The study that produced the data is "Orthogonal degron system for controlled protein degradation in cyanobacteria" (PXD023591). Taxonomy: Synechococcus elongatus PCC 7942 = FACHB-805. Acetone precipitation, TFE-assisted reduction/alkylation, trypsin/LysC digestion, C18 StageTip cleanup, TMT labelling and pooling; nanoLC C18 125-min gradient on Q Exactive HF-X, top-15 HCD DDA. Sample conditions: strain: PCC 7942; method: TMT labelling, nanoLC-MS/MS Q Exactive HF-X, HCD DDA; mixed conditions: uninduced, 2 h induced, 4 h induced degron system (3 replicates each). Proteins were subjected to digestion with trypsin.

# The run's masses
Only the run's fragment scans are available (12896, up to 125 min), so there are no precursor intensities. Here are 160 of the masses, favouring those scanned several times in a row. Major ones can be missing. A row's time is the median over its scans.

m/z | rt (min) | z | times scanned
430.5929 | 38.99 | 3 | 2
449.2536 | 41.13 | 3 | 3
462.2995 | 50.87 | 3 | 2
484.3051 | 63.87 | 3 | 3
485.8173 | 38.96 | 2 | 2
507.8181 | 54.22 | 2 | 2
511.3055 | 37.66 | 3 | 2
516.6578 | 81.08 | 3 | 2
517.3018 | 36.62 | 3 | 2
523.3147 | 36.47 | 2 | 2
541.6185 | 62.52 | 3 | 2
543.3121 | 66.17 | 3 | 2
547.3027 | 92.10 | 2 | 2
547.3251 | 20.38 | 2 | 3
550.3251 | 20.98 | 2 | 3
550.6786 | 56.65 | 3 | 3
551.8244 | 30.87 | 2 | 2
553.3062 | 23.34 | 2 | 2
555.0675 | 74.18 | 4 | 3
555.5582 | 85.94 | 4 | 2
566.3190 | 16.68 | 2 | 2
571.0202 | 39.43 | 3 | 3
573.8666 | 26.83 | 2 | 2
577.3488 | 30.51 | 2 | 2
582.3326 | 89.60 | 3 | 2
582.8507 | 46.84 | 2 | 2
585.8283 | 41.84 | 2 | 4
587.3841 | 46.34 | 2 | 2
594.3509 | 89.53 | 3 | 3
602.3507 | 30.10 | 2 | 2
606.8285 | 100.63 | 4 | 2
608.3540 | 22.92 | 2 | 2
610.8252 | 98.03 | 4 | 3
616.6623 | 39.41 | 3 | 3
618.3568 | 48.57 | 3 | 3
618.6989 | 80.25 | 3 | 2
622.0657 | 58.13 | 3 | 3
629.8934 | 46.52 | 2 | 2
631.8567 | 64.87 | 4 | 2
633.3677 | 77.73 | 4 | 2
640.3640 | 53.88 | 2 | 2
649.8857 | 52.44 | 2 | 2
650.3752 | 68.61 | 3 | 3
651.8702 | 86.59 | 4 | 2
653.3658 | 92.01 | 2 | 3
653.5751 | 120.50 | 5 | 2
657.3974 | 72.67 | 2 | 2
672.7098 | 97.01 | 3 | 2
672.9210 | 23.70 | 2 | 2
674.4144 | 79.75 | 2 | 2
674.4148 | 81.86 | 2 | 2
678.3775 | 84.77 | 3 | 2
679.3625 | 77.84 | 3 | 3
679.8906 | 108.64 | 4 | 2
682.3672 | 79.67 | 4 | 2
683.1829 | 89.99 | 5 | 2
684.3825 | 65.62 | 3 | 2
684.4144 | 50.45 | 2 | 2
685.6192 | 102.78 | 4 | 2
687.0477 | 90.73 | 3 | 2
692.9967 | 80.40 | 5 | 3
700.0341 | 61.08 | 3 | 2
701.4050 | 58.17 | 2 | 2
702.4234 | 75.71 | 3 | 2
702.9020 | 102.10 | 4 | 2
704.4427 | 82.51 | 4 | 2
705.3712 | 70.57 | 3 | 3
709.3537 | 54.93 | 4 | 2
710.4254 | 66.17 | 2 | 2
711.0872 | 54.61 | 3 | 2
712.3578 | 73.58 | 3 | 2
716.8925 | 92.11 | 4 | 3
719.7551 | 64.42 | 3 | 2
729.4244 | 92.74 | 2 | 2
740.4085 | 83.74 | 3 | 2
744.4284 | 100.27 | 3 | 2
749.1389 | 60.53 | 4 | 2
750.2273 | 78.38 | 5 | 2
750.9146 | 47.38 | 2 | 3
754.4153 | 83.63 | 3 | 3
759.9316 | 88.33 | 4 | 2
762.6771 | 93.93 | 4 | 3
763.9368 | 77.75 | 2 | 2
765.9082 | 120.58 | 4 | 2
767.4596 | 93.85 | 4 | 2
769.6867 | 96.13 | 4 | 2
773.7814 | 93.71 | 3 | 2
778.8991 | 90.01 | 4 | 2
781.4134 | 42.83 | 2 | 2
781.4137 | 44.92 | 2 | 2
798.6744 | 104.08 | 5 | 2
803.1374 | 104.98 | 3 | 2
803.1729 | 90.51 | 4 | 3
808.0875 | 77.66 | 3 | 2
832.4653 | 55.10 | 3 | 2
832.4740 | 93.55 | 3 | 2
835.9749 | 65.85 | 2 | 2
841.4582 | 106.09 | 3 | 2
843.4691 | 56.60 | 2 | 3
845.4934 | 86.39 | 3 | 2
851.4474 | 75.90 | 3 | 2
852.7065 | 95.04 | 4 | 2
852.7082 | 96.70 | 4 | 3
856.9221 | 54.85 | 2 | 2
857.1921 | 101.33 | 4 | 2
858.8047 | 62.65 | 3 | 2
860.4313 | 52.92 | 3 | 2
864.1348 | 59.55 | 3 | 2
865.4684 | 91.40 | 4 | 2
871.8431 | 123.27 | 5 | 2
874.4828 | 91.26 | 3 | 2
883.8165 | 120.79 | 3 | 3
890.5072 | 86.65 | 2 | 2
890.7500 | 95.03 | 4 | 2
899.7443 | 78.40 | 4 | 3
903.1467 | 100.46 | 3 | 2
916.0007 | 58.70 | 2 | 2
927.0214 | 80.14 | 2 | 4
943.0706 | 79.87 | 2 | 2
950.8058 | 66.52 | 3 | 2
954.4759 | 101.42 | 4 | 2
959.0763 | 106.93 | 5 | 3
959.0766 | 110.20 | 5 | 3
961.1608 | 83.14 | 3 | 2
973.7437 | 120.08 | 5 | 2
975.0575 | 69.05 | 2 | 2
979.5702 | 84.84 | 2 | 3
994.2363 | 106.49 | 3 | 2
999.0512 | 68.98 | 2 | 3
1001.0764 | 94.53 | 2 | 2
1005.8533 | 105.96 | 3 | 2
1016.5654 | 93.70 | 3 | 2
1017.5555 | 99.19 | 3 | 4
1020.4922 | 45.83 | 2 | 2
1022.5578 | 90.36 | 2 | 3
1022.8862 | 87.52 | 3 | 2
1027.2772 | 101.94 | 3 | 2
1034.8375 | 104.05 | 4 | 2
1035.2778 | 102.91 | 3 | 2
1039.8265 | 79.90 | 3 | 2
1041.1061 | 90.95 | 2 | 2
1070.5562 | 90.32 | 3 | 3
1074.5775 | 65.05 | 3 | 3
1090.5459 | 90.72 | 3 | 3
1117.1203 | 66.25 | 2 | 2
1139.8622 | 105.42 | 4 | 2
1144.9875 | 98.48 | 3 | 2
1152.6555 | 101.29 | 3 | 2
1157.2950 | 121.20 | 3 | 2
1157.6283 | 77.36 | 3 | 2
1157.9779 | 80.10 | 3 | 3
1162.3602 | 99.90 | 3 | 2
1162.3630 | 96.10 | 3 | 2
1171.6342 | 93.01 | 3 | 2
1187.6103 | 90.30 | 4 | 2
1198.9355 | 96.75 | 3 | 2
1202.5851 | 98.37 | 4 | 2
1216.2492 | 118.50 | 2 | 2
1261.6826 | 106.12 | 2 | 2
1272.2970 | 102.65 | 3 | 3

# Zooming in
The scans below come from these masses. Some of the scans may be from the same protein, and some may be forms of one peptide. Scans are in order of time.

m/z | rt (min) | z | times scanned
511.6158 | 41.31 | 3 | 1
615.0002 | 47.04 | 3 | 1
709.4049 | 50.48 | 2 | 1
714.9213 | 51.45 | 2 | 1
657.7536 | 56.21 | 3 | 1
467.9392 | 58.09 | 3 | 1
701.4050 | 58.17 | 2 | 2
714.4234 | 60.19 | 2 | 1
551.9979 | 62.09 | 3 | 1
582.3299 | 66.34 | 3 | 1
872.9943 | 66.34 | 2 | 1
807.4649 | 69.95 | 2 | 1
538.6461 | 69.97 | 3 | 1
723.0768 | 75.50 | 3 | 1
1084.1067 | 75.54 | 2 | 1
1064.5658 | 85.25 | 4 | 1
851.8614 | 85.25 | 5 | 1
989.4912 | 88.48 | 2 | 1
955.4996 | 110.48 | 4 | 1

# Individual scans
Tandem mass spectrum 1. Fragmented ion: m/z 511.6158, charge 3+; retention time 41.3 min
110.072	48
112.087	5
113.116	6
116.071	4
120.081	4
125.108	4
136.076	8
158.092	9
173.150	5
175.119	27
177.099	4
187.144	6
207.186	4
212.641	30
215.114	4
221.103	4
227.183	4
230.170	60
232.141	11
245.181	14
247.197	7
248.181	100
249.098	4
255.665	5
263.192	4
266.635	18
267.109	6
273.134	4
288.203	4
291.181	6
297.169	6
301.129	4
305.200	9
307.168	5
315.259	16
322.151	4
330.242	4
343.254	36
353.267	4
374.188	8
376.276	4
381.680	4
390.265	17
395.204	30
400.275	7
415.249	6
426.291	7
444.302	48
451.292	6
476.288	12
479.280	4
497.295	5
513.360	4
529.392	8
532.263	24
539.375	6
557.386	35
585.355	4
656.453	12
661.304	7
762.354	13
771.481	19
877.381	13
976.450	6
Suggested sequence: (+229.16)-ITIVDTEHYGR (99%)
Peak labels:
y1 175.119
y2 232.141
y3 395.204
y4 532.263
y4^2+ 266.635
y5 661.304
y6 762.354
y6^2+ 381.680
y7 877.381
y8 976.450
b1 343.254
b2 444.302
b3 557.386
b4 656.453
b5 771.481
y1-NH3 158.092
y2-NH3 215.114
y5-H2O^2+ 322.151
b2-H2O 426.291
b3-H2O 539.375
a1 315.259
a3 529.392
int(EH-H2O) 249.098
int(EH) 267.109
int(HY-CO) 273.134
int(HY) 301.129
H immonium 110.072
R-NH3 immonium 112.087
Y immonium 136.076
whole tag 230.170

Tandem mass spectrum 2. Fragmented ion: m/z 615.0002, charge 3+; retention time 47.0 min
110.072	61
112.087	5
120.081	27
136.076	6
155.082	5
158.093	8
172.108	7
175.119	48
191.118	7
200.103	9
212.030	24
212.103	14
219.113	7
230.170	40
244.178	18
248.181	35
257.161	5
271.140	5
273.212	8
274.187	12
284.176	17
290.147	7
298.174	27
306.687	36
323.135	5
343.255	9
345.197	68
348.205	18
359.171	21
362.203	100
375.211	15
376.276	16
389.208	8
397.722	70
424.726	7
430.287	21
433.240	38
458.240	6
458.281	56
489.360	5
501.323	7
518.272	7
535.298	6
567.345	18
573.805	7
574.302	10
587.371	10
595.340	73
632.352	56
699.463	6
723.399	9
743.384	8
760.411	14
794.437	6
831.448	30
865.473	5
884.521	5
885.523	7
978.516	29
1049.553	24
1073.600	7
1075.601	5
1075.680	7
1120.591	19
Suggested sequence: (+229.16)-DIHQAAFAQPNFVR (99%)
Peak labels:
y1 175.119
y2 274.187
y4 535.298
y5 632.352
y6 760.411
y7 831.448
y8 978.516
y9 1049.553
y10 1120.591
b1 345.197
b2 458.281
b3 595.340
b3^2+ 298.174
b4 723.399
b4^2+ 362.203
b5 794.437
b5^2+ 397.722
b6 865.473
b6^2+ 433.240
y1-NH3 158.093
y2-NH3 257.161
y4-NH3 518.272
y6-NH3 743.384
b5-NH3^2+ 389.208
b6-NH3^2+ 424.726
a2 430.287
a3 567.345
int(QA-CO) 172.108
int(AF-CO) 191.118
int(QA) 200.103
int(PN) 212.103
int(AF) 219.113
int(QAA) 271.140
int(PNF) 359.171
int(PNFV) 458.240
H immonium 110.072
R-NH3 immonium 112.087
F immonium 120.081
whole tag 230.170

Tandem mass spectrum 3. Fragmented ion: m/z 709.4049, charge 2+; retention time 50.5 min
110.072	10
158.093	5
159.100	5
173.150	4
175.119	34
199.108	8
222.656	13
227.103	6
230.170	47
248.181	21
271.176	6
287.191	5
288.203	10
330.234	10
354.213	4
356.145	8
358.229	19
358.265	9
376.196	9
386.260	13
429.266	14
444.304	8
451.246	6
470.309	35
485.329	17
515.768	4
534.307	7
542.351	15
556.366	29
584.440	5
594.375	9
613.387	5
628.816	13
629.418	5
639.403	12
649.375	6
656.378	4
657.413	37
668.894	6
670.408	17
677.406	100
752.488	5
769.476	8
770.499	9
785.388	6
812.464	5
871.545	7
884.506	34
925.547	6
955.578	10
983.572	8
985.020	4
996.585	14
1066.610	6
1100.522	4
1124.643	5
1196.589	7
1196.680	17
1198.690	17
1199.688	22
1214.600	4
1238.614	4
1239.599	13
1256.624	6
Suggested sequence: (+229.16)-QALQVDVM(+15.99)IR (99%)
Peak labels:
y1 175.119
y2 288.203
y4 534.307
b1 358.229
b2 429.266
b3 542.351
b4 670.408
b5 769.476
b6 884.506
b7 983.572
y1-NH3 158.093
y2-NH3 271.176
y4-CH4SO 470.309
y7-CH4SO 812.464
y8-CH4SO 925.547
y9-CH4SO 996.585
b8-CH4SO 1066.610
a1 330.234
a7 955.578
p-CH4SO^2+ 677.406
whole tag 230.170
Probably mixed in: (+229.16)-GVVATLTPEEVNEDRLR (3+, m/z 709.72): b2 386.260, y3 444.304, b3 485.329, b4 556.366, b5 657.413, b6 770.499, b7 871.545, y10 1256.624

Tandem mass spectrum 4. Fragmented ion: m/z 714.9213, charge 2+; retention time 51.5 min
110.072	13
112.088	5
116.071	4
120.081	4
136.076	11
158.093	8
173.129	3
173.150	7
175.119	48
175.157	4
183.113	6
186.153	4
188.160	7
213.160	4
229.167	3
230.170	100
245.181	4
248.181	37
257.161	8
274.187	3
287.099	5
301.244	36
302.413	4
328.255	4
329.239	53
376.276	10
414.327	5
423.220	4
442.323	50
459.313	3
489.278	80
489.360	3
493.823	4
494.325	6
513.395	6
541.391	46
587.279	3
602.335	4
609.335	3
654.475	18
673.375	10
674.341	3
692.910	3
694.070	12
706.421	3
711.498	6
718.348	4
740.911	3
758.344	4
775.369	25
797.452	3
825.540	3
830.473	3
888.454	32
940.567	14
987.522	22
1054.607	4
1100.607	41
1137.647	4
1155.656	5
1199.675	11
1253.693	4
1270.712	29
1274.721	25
Suggested sequence: (+229.16)-VLVIGGGDGGTVR (99%)
Peak labels:
y1 175.119
y2 274.187
y5 489.278
y8 718.348
y9 775.369
y10 888.454
y11 987.522
y12 1100.607
b1 329.239
b2 442.323
b3 541.391
b4 654.475
b5 711.498
b7 825.540
b8 940.567
b10 1054.607
b11 1155.656
y1-NH3 158.093
y2-NH3 257.161
y6-NH3 587.279
y9-NH3 758.344
b11-H2O 1137.647
a1 301.244
a2 414.327
a3 513.395
int(LV) 213.160
int(GGGD) 287.099
R-NH3 immonium 112.088
whole tag 230.170

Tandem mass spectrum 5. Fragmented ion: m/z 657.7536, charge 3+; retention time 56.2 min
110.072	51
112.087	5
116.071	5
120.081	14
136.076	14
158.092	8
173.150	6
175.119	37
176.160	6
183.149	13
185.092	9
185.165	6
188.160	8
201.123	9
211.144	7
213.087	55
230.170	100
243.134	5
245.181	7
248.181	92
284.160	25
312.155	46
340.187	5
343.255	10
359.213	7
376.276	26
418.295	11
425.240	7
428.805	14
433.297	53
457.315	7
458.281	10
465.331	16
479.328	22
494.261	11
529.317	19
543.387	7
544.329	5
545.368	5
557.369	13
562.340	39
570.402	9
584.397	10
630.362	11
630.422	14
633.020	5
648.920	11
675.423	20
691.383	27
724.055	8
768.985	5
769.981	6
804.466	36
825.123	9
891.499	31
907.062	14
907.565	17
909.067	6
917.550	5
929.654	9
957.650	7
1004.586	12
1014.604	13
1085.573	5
Suggested sequence: (+229.16)-LK(+229.16)VGTPIELEGK(+229.16) (99%)
Peak labels:
y1 376.276
y2 433.297
y3 562.340
y4 675.423
y5 804.466
y6 917.550
y7 1014.604
b1 343.255
b4^2+ 428.805
b5 957.650
b5^2+ 479.328
b7^2+ 584.397
b8^2+ 648.920
b10^2+ 769.981
y3-H2O 544.329
a5 929.654
int(PIE) 340.187
whole tag 230.170

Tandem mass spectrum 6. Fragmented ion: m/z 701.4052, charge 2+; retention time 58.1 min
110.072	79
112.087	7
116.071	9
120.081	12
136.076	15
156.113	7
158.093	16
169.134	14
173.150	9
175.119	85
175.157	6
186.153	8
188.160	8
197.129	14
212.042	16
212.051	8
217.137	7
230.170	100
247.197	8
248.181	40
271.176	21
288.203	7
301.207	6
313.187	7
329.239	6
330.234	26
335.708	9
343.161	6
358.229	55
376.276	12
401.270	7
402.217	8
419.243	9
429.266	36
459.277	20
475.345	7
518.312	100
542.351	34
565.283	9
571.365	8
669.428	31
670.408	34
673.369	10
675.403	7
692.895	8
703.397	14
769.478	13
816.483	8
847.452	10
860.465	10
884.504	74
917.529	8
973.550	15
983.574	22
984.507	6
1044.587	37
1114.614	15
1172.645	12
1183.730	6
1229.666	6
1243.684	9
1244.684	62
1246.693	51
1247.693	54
Against scan 3, this peptide measures about 16.00 Da lighter. The peaks in common include that scan's b2, b3, b4, b5, b6, b7, y1 and y2. Shifted by that mass: that scan's y4 to 518.312.
Suggested sequence: (+229.16)-QALQVDVMIR (99%)
Peak labels:
y1 175.119
y2 288.203
y3 419.243
y4 518.312
y7 860.465
y8 973.550
y9 1044.587
b1 358.229
b2 429.266
b3 542.351
b4 670.408
b5 769.478
b6 884.504
b7 983.574
b8 1114.614
y1-NH3 158.093
y2-NH3 271.176
y3-NH3 402.217
a1 330.234
a2 401.270
p-NH3^2+ 692.895
int(ALQ) 313.187
int(QVD) 343.161
R-NH3 immonium 112.087
whole tag 230.170

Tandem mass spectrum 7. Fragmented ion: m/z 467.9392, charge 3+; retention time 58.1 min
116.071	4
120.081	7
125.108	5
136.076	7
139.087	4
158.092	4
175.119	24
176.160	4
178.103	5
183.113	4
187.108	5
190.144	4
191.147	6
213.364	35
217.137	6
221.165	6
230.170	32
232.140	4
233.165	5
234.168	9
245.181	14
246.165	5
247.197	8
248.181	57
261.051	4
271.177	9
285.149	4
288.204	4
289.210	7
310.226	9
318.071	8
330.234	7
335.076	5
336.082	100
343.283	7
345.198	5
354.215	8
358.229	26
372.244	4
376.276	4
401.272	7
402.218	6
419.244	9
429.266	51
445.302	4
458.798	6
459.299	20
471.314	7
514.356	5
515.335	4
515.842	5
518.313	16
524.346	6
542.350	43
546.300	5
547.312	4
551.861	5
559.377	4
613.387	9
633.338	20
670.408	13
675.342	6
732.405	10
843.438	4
The same neutral mass as scan 6, at another charge and at about the same time. The peaks in common include scan 6's b1, b2, b3, b4, y1, y2, y3 and y4.
Suggested sequence: (+229.16)-QALQVDVMIR (99%)
Peak labels:
y1 175.119
y2 288.204
y3 419.244
y4 518.313
y5 633.338
y6 732.405
b1 358.229
b2 429.266
b3 542.350
b4 670.408
y1-NH3 158.092
y2-NH3 271.177
y3-NH3 402.218
y7-NH3 843.438
a1 330.234
a2 401.272
a3 514.356
whole tag 230.170

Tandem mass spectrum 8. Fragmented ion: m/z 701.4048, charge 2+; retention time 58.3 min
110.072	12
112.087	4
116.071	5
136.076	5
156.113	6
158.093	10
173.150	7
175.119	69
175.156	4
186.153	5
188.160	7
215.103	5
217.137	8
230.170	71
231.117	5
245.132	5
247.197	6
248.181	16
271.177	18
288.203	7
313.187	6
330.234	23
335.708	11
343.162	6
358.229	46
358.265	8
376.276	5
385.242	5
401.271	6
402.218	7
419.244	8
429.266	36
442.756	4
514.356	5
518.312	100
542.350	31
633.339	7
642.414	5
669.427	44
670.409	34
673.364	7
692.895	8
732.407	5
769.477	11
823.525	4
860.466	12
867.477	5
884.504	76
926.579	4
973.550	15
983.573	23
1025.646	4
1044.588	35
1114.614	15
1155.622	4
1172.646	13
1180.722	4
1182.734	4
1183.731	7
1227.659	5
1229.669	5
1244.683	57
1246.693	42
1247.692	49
Same neutral mass as scan 7, in a different charge state and at about the same time. Recurring here: scan 7's b3, b4, y1, y2, y3, y4, y5 and y6.
Suggested sequence: (+229.16)-QALQVDVMIR (99%)
Peak labels:
y1 175.119
y2 288.203
y3 419.244
y4 518.312
y5 633.339
y6 732.407
y7 860.466
y8 973.550
y9 1044.588
b1 358.229
b2 429.266
b3 542.350
b4 670.409
b5 769.477
b6 884.504
b7 983.573
b8 1114.614
y1-NH3 158.093
y2-NH3 271.177
y3-NH3 402.218
b6-NH3 867.477
a1 330.234
a2 401.271
a3 514.356
a4 642.414
p-NH3^2+ 692.895
int(VD) 215.103
int(MI-CO) 217.137
int(VM) 231.117
int(MI) 245.132
int(ALQ) 313.187
int(QVD) 343.162
R-NH3 immonium 112.087
whole tag 230.170

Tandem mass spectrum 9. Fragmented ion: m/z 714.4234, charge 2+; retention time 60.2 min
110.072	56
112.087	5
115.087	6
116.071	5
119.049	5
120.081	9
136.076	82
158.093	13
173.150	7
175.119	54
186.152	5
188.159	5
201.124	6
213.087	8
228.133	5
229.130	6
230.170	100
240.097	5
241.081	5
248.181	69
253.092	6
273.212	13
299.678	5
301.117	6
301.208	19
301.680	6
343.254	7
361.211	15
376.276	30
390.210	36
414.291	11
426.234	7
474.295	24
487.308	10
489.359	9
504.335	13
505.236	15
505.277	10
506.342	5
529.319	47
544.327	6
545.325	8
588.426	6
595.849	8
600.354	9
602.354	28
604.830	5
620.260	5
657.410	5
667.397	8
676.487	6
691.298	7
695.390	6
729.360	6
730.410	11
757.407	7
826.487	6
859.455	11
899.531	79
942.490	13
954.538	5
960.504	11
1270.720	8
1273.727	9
Suggested sequence: (+229.16)-ALDPSIQVSLR (99%)
Peak labels:
y1 175.119
y8 899.531
b1 301.208
b2 414.291
b3 529.319
b6 826.487
b7 954.538
y1-NH3 158.093
b5-H2O 695.390
a1 273.212
int(PSIQ) 426.234
R-NH3 immonium 112.087
whole tag 230.170

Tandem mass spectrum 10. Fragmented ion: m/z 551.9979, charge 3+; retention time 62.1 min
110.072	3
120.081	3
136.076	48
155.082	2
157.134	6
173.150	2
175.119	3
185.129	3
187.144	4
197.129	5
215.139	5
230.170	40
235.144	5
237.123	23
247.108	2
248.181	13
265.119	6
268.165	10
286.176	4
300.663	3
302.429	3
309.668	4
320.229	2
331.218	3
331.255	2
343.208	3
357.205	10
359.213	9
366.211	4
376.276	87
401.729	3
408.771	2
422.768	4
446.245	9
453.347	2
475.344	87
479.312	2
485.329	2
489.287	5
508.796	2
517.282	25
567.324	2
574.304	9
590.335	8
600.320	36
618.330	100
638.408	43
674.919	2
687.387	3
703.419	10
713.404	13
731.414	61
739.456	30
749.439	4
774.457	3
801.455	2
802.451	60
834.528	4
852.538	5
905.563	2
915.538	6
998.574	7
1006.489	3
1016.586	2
Suggested sequence: (+229.16)-SVLVPQPDGGVK(+229.16) (80%)
Peak labels:
y1 376.276
y2 475.344
y6 801.455
y5-NH3 687.387
whole tag 230.170

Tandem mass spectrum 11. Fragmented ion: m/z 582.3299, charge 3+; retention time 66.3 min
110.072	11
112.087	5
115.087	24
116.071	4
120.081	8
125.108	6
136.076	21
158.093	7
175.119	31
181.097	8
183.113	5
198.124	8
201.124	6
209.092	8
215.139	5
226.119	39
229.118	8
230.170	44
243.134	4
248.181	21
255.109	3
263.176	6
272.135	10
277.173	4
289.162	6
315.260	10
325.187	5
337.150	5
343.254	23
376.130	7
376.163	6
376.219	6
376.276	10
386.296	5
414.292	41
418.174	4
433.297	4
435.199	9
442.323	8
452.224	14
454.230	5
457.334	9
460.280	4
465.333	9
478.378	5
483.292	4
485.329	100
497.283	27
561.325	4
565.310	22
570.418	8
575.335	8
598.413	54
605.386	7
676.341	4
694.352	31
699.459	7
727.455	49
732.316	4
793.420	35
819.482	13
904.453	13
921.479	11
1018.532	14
Suggested sequence: (+229.16)-LAAIEPQVEIYNR (99%)
Peak labels:
y1 175.119
y2 289.162
y3 452.224
y4 565.310
y5 694.352
y6 793.420
y7 921.479
y8 1018.532
b1 343.254
b2 414.292
b3 485.329
b4 598.413
b5 727.455
y1-NH3 158.093
y2-NH3 272.135
y3-NH3 435.199
y5-H2O 676.341
y7-NH3 904.453
a1 315.260
a2 386.296
a3 457.334
a4 570.418
a5 699.459
int(PQ-CO) 198.124
int(VE-CO) 201.124
int(IE-CO) 215.139
int(PQ) 226.119
int(VE) 229.118
int(IE) 243.134
int(PQV) 325.187
int(EPQV) 454.230
R-NH3 immonium 112.087
Y immonium 136.076
whole tag 230.170

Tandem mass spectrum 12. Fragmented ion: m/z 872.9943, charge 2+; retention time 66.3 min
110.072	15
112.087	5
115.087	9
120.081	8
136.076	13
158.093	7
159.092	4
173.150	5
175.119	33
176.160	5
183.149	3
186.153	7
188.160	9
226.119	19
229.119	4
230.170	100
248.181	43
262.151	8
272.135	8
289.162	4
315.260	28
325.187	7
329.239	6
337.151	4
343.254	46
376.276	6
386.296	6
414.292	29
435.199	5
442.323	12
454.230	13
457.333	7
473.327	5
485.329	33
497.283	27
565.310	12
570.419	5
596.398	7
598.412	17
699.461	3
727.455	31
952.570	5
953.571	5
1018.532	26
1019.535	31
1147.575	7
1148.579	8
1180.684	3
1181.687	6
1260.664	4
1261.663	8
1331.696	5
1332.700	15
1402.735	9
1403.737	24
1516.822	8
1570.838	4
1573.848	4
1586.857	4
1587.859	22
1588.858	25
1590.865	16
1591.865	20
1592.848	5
Same neutral mass as scan 11, at another charge and at about the same time. The peaks in common include that scan's b2, b3, b4, b5, y1, y2, y4 and y8.
Suggested sequence: (+229.16)-LAAIEPQVEIYNR (99%)
Peak labels:
y1 175.119
y2 289.162
y4 565.310
y8 1018.532
y9 1147.575
y10 1260.664
y11 1331.696
y12 1402.735
b1 343.254
b2 414.292
b3 485.329
b4 598.412
b5 727.455
b7 952.570
b9 1180.684
y1-NH3 158.093
y2-NH3 272.135
y3-NH3 435.199
a1 315.260
a2 386.296
a3 457.333
a4 570.419
a5 699.461
int(PQV) 325.187
int(EPQV) 454.230
R-NH3 immonium 112.087
Y immonium 136.076
whole tag 230.170
b7 M+1 953.571
y8 M+1 1019.535
y9 M+1 1148.579

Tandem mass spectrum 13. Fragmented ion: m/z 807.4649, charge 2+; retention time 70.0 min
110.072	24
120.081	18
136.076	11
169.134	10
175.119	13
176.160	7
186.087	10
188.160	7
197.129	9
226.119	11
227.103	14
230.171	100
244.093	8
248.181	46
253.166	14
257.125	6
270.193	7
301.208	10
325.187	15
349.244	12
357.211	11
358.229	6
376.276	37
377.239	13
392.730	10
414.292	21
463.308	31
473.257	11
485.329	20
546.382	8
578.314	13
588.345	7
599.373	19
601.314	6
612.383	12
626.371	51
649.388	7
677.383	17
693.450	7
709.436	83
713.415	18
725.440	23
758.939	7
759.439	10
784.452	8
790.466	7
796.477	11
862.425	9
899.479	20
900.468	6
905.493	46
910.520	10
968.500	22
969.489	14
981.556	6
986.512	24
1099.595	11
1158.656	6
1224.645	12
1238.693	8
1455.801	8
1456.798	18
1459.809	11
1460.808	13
Suggested sequence: (+229.16)-FGGSVIDIRPVQP (90%)
Peak labels:
y6 709.436
b1 377.239
b4 578.314
b5 677.383
b6 790.466
b7 905.493
y2-H2O 226.119
y2-NH3 227.103
y3-H2O 325.187
a1 349.244
a5 649.388
int(GSVI) 357.211
F immonium 120.081
whole tag 230.171

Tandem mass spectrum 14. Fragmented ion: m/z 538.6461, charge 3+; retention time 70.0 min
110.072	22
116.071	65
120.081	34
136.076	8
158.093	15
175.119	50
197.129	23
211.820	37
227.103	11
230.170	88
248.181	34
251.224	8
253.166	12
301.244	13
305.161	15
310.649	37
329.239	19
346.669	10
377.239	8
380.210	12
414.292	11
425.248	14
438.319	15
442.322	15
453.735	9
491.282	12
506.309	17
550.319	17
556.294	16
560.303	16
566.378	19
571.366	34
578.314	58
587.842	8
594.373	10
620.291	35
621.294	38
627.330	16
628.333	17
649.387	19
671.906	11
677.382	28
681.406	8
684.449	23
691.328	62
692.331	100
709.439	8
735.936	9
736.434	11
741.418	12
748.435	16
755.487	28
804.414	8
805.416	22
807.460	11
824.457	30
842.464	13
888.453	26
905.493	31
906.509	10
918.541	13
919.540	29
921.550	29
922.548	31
Same neutral mass as scan 13, at another charge and at about the same time. The peaks in common include scan 13's b1, b4, b5, b7 and y6.
Suggested sequence: (+229.16)-FGGSVIDIRPVQP (99%)
Peak labels:
y1 116.071
y6 709.439
y7 824.457
b1 377.239
b3 491.282
b4 578.314
b5 677.382
b7 905.493
b9^2+ 587.842
y2-NH3 227.103
y8-H2O 919.540
b4-H2O 560.303
b12-NH3^2+ 741.418
a4 550.319
a5 649.387
p^2+ 807.460
F immonium 120.081
whole tag 230.170
Probably mixed in: (+229.16)-VIELAFR (2+, m/z 538.84): y1 175.119, b2 442.322, y4 506.309, b3 571.366, b4 684.449, y6 748.435, b5 755.487

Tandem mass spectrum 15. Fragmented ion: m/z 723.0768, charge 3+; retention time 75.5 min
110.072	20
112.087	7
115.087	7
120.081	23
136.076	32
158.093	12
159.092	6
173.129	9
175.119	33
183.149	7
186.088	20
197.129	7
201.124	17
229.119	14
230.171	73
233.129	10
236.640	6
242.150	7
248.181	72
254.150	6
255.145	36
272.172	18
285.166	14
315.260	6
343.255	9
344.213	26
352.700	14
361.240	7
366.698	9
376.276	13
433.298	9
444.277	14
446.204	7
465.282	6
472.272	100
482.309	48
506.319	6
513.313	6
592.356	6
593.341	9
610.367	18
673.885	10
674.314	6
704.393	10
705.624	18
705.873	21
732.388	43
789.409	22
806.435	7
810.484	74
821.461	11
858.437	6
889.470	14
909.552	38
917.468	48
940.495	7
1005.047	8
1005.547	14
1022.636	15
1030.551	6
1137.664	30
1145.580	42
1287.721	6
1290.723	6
Suggested sequence: (+229.16)-NQPYGQIDLVSIQPLPR (99%)
Peak labels:
y1 175.119
y2 272.172
y4 482.309
y5 610.367
y7 810.484
y8 909.552
y9 1022.636
y10 1137.664
b1 344.213
b2 472.272
b4 732.388
b5 789.409
b6 917.468
b7 1030.551
b8 1145.580
y1-NH3 158.093
y2-NH3 255.145
y4-NH3 465.282
y5-NH3 593.341
a2 444.277
a4 704.393
a6 889.470
int(SI-CO) 173.129
int(GQ) 186.088
int(SI) 201.124
int(ID) 229.119
int(QI) 242.150
int(QPYG) 446.204
int(PYGQID) 674.314
R-NH3 immonium 112.087
Y immonium 136.076
whole tag 230.171

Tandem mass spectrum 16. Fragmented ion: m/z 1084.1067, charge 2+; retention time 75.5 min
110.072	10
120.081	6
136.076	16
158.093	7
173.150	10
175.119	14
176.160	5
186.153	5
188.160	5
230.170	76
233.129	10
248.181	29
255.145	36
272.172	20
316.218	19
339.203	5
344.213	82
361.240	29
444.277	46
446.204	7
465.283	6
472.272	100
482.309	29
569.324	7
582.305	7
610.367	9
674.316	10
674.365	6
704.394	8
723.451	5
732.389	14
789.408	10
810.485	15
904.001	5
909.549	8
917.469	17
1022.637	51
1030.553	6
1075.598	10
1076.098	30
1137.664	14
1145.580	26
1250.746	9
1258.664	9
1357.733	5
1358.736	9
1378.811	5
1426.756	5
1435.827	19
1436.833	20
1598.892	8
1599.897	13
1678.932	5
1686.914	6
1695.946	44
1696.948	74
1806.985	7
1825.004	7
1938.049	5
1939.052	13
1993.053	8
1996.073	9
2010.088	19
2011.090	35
The same neutral mass as scan 15, at another charge and at about the same time. The peaks in common include that scan's y1, y2, y4, y5, y7, y8, y9 and y10.
Suggested sequence: (+229.16)-NQPYGQIDLVSIQPLPR (99%)
Peak labels:
y1 175.119
y2 272.172
y4 482.309
y5 610.367
y6 723.451
y7 810.485
y8 909.549
y9 1022.637
y10 1137.664
y11 1250.746
y12 1378.811
y13 1435.827
y14 1598.892
y15 1695.946
b1 344.213
b2 472.272
b3 569.324
b4 732.389
b5 789.408
b6 917.469
b7 1030.553
b8 1145.580
b9 1258.664
b10 1357.733
y1-NH3 158.093
y2-NH3 255.145
y4-NH3 465.283
y15-NH3 1678.932
y16-NH3 1806.985
b11-H2O 1426.756
a1 316.218
a2 444.277
a4 704.394
p-NH3^2+ 1075.598
int(IQP) 339.203
int(QPYG) 446.204
int(PYGQID) 674.316
Y immonium 136.076
whole tag 230.170
b10 M+1 1358.736
y13 M+1 1436.833
y14 M+1 1599.897
y15 M+1 1696.948

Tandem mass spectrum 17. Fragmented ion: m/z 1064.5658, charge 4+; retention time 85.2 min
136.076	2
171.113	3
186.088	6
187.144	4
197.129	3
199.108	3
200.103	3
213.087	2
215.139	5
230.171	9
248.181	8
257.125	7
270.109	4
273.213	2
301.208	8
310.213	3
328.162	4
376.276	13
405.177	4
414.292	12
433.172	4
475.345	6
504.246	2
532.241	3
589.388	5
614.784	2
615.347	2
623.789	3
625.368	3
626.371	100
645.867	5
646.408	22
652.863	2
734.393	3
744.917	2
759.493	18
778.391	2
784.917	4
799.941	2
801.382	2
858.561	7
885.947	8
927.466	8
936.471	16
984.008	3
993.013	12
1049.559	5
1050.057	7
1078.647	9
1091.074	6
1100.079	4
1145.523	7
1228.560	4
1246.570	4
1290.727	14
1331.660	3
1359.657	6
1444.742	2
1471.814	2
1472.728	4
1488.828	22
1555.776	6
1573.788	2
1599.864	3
Suggested sequence: (+229.16)-ALPDPRPEQAYTSDTIITLAGQAQPTPDGYVLGNVK(+229.16) (99%)
Peak labels:
y1 376.276
y2 475.345
y3 589.388
y4 646.408
y5 759.493
y6 858.561
y8 1078.647
y10 1290.727
y10^2+ 645.867
y12 1488.828
y12^2+ 744.917
b1 301.208
b2 414.292
b4 626.371
b10^2+ 652.863
b11^2+ 734.393
b12^2+ 784.917
b14^2+ 885.947
b15^2+ 936.471
b16^2+ 993.013
b17^2+ 1049.559
b18^2+ 1100.079
y12-NH3 1471.814
y13-NH3 1599.864
y13-H2O^2+ 799.941
b15-H2O^2+ 927.466
b16-H2O^2+ 984.008
b18-H2O^2+ 1091.074
a1 273.213
int(LG) 171.113
int(GQ) 186.088
int(TI-CO) 187.144
int(TI-H2O) 197.129
int(PT) 199.108
int(QA) 200.103
int(PD) 213.087
int(TI) 215.139
int(AGQ) 257.125
int(PDG) 270.109
int(QAQ) 328.162
int(PDGY) 433.172
int(PDGYV) 532.241
Y immonium 136.076
whole tag 230.171
b17^2+ M+1 1050.057

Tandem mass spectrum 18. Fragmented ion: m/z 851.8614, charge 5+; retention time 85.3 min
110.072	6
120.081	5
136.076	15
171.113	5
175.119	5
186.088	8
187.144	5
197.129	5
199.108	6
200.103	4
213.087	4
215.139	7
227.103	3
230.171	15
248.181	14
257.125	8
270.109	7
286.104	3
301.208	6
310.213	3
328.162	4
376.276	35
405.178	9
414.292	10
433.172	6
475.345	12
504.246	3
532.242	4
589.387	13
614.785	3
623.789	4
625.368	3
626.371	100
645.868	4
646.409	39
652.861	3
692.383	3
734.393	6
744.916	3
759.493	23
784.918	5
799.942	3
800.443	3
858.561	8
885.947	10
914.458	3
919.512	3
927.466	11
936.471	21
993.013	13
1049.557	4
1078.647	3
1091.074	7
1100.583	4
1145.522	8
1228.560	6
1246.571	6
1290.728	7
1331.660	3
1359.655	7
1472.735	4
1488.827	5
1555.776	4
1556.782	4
The same neutral mass as scan 17, in a different charge state and at about the same time. Shared peaks include scan 17's y4, y5, y6, y8, y10, y10^2+, y12 and y12^2+.
Suggested sequence: (+229.16)-ALPDPRPEQAYTSDTIITLAGQAQPTPDGYVLGNVK(+229.16) (99%)
Peak labels:
y1 376.276
y2 475.345
y3 589.387
y4 646.409
y5 759.493
y6 858.561
y8 1078.647
y10 1290.728
y10^2+ 645.868
y12 1488.827
y12^2+ 744.916
b1 301.208
b2 414.292
b4 626.371
b10^2+ 652.861
b11^2+ 734.393
b12^2+ 784.918
b14^2+ 885.947
b15^2+ 936.471
b16^2+ 993.013
b17^2+ 1049.557
y13-H2O^2+ 799.942
b15-H2O^2+ 927.466
b18-H2O^2+ 1091.074
int(LG) 171.113
int(GQ) 186.088
int(TI-CO) 187.144
int(TI-H2O) 197.129
int(PT) 199.108
int(QA) 200.103
int(PD) 213.087
int(TI) 215.139
int(PE) 227.103
int(AGQ) 257.125
int(PDG) 270.109
int(QAQ) 328.162
int(PDGY) 433.172
int(PDGYV) 532.242
Y immonium 136.076
whole tag 230.171
y13-H2O^2+ M+1 800.443

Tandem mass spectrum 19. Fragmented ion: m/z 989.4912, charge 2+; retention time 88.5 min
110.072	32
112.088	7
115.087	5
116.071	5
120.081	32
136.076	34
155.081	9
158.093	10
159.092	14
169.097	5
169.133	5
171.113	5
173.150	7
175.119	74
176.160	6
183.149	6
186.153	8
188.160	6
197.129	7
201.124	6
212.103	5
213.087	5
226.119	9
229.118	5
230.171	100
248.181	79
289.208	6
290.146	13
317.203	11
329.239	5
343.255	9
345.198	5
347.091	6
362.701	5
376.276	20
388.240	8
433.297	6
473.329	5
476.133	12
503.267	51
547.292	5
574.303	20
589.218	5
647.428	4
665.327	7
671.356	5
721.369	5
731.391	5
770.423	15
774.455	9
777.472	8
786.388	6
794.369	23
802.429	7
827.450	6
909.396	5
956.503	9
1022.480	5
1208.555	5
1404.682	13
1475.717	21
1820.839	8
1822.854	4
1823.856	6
Suggested sequence: (+229.16)-SADAPVWIDEVFEDR (99%)
Peak labels:
y1 175.119
y2 290.146
y5 665.327
y6 794.369
y7 909.396
y8 1022.480
y9 1208.555
y11 1404.682
y12 1475.717
b1 317.203
b2 388.240
b3 503.267
b4 574.303
b5 671.356
b6 770.423
b7 956.503
y1-NH3 158.093
a1 289.208
int(AP) 169.097
int(PV-CO) 169.133
int(PV) 197.129
int(ID-CO) 201.124
int(ID) 229.118
R-NH3 immonium 112.088
F immonium 120.081
W immonium 159.092
whole tag 230.171

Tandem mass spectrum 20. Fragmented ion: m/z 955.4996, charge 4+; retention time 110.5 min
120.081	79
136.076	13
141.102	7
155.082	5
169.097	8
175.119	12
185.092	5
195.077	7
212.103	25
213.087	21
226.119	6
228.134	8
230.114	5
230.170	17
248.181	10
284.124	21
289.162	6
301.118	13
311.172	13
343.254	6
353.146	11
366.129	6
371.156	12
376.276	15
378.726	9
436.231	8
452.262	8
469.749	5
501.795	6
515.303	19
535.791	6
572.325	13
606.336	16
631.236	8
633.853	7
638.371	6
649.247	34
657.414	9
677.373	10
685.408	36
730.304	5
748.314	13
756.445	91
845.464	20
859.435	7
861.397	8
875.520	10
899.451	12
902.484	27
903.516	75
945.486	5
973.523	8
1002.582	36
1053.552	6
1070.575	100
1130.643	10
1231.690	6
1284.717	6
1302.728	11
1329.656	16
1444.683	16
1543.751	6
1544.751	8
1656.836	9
Suggested sequence: (+229.16)-IGDGIAFVQTAPDASYDVILVDGSDPAGPAAGLFNR (90%)
Peak labels:
y1 175.119
y2 289.162
y3 436.231
y5 606.336
y6 677.373
y8 845.464
y9 902.484
y10 973.523
y11 1070.575
y11^2+ 535.791
y14 1329.656
y15 1444.683
y16 1543.751
y17 1656.836
b1 343.254
b3 515.303
b4 572.325
b5 685.408
b6 756.445
b7 903.516
b8 1002.582
b9 1130.643
b10 1231.690
b11 1302.728
y11-NH3 1053.552
b11-H2O 1284.717
a5 657.414
a7 875.520
int(AP-CO) 141.102
int(GP) 155.082
int(AP) 169.097
int(PD-CO) 185.092
int(QT-H2O) 212.103
int(PD) 213.087
int(PAG) 226.119
int(VQ) 228.134
int(QT) 230.114
int(APD) 284.124
int(SYD) 366.129
int(PDAS) 371.156
int(PDASYD) 649.247
F immonium 120.081
Y immonium 136.076
whole tag 230.170
y16 M+1 1544.751

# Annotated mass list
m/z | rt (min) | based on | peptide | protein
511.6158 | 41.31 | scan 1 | (+229.16)-ITIVDTEHYGR | speE
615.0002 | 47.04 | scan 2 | (+229.16)-DIHQAAFAQPNFVR | speE
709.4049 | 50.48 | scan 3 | (+229.16)-QALQVDVM(+15.99)IR | DUF4330 domain-containing protein (Q31LV7)
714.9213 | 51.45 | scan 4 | (+229.16)-VLVIGGGDGGTVR | speE
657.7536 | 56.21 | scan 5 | (+229.16)-LK(+229.16)VGTPIELEGK(+229.16) | DUF4330 domain-containing protein (Q31LV7)
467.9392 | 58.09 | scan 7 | (+229.16)-QALQVDVMIR | DUF4330 domain-containing protein (Q31LV7)
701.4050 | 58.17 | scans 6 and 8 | (+229.16)-QALQVDVMIR | DUF4330 domain-containing protein (Q31LV7)
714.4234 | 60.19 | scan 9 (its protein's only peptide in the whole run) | (+229.16)-ALDPSIQVSLR | Thiol oxidoreductase-like (Q31N78) (rests on one peptide)
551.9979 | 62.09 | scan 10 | (+229.16)-SVLVPQPDGGVK(+229.16) (uncertain) | DUF4330 domain-containing protein (Q31LV7), if the peptide is right
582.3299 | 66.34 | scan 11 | (+229.16)-LAAIEPQVEIYNR | speE
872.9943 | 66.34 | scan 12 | (+229.16)-LAAIEPQVEIYNR | speE
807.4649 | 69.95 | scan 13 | (+229.16)-FGGSVIDIRPVQP | DUF4330 domain-containing protein (Q31LV7)
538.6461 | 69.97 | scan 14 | (+229.16)-FGGSVIDIRPVQP | DUF4330 domain-containing protein (Q31LV7)
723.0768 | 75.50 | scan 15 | (+229.16)-NQPYGQIDLVSIQPLPR | DUF4330 domain-containing protein (Q31LV7)
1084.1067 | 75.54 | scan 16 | (+229.16)-NQPYGQIDLVSIQPLPR | DUF4330 domain-containing protein (Q31LV7)
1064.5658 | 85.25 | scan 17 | (+229.16)-ALPDPRPEQAYTSDTIITLAGQAQPTPDGYVLGNVK(+229.16) | DUF4330 domain-containing protein (Q31LV7)
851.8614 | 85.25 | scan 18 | (+229.16)-ALPDPRPEQAYTSDTIITLAGQAQPTPDGYVLGNVK(+229.16) | DUF4330 domain-containing protein (Q31LV7)
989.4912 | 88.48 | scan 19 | (+229.16)-SADAPVWIDEVFEDR | speE
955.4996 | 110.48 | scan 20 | (+229.16)-IGDGIAFVQTAPDASYDVILVDGSDPAGPAAGLFNR | speE

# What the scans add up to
- Scans 1, 2, 4, 11, 12, 19 and 20: 6 peptides of Polyamine aminopropyltransferase (speE, Q31QK9). These scans cover residues 2-16, 36-46, 82-94, 138-173 and 252-278 of its 286 residues.
- Scans 3, 5, 6, 7, 8, 13, 14, 15, 16, 17 and 18: 5 peptides of DUF4330 domain-containing protein (Synpcc7942_1932, Q31LV7). These scans cover residues 50-59, 85-101, 114-161 and 165-177 of its 177 residues. Scan 10 may belong here too.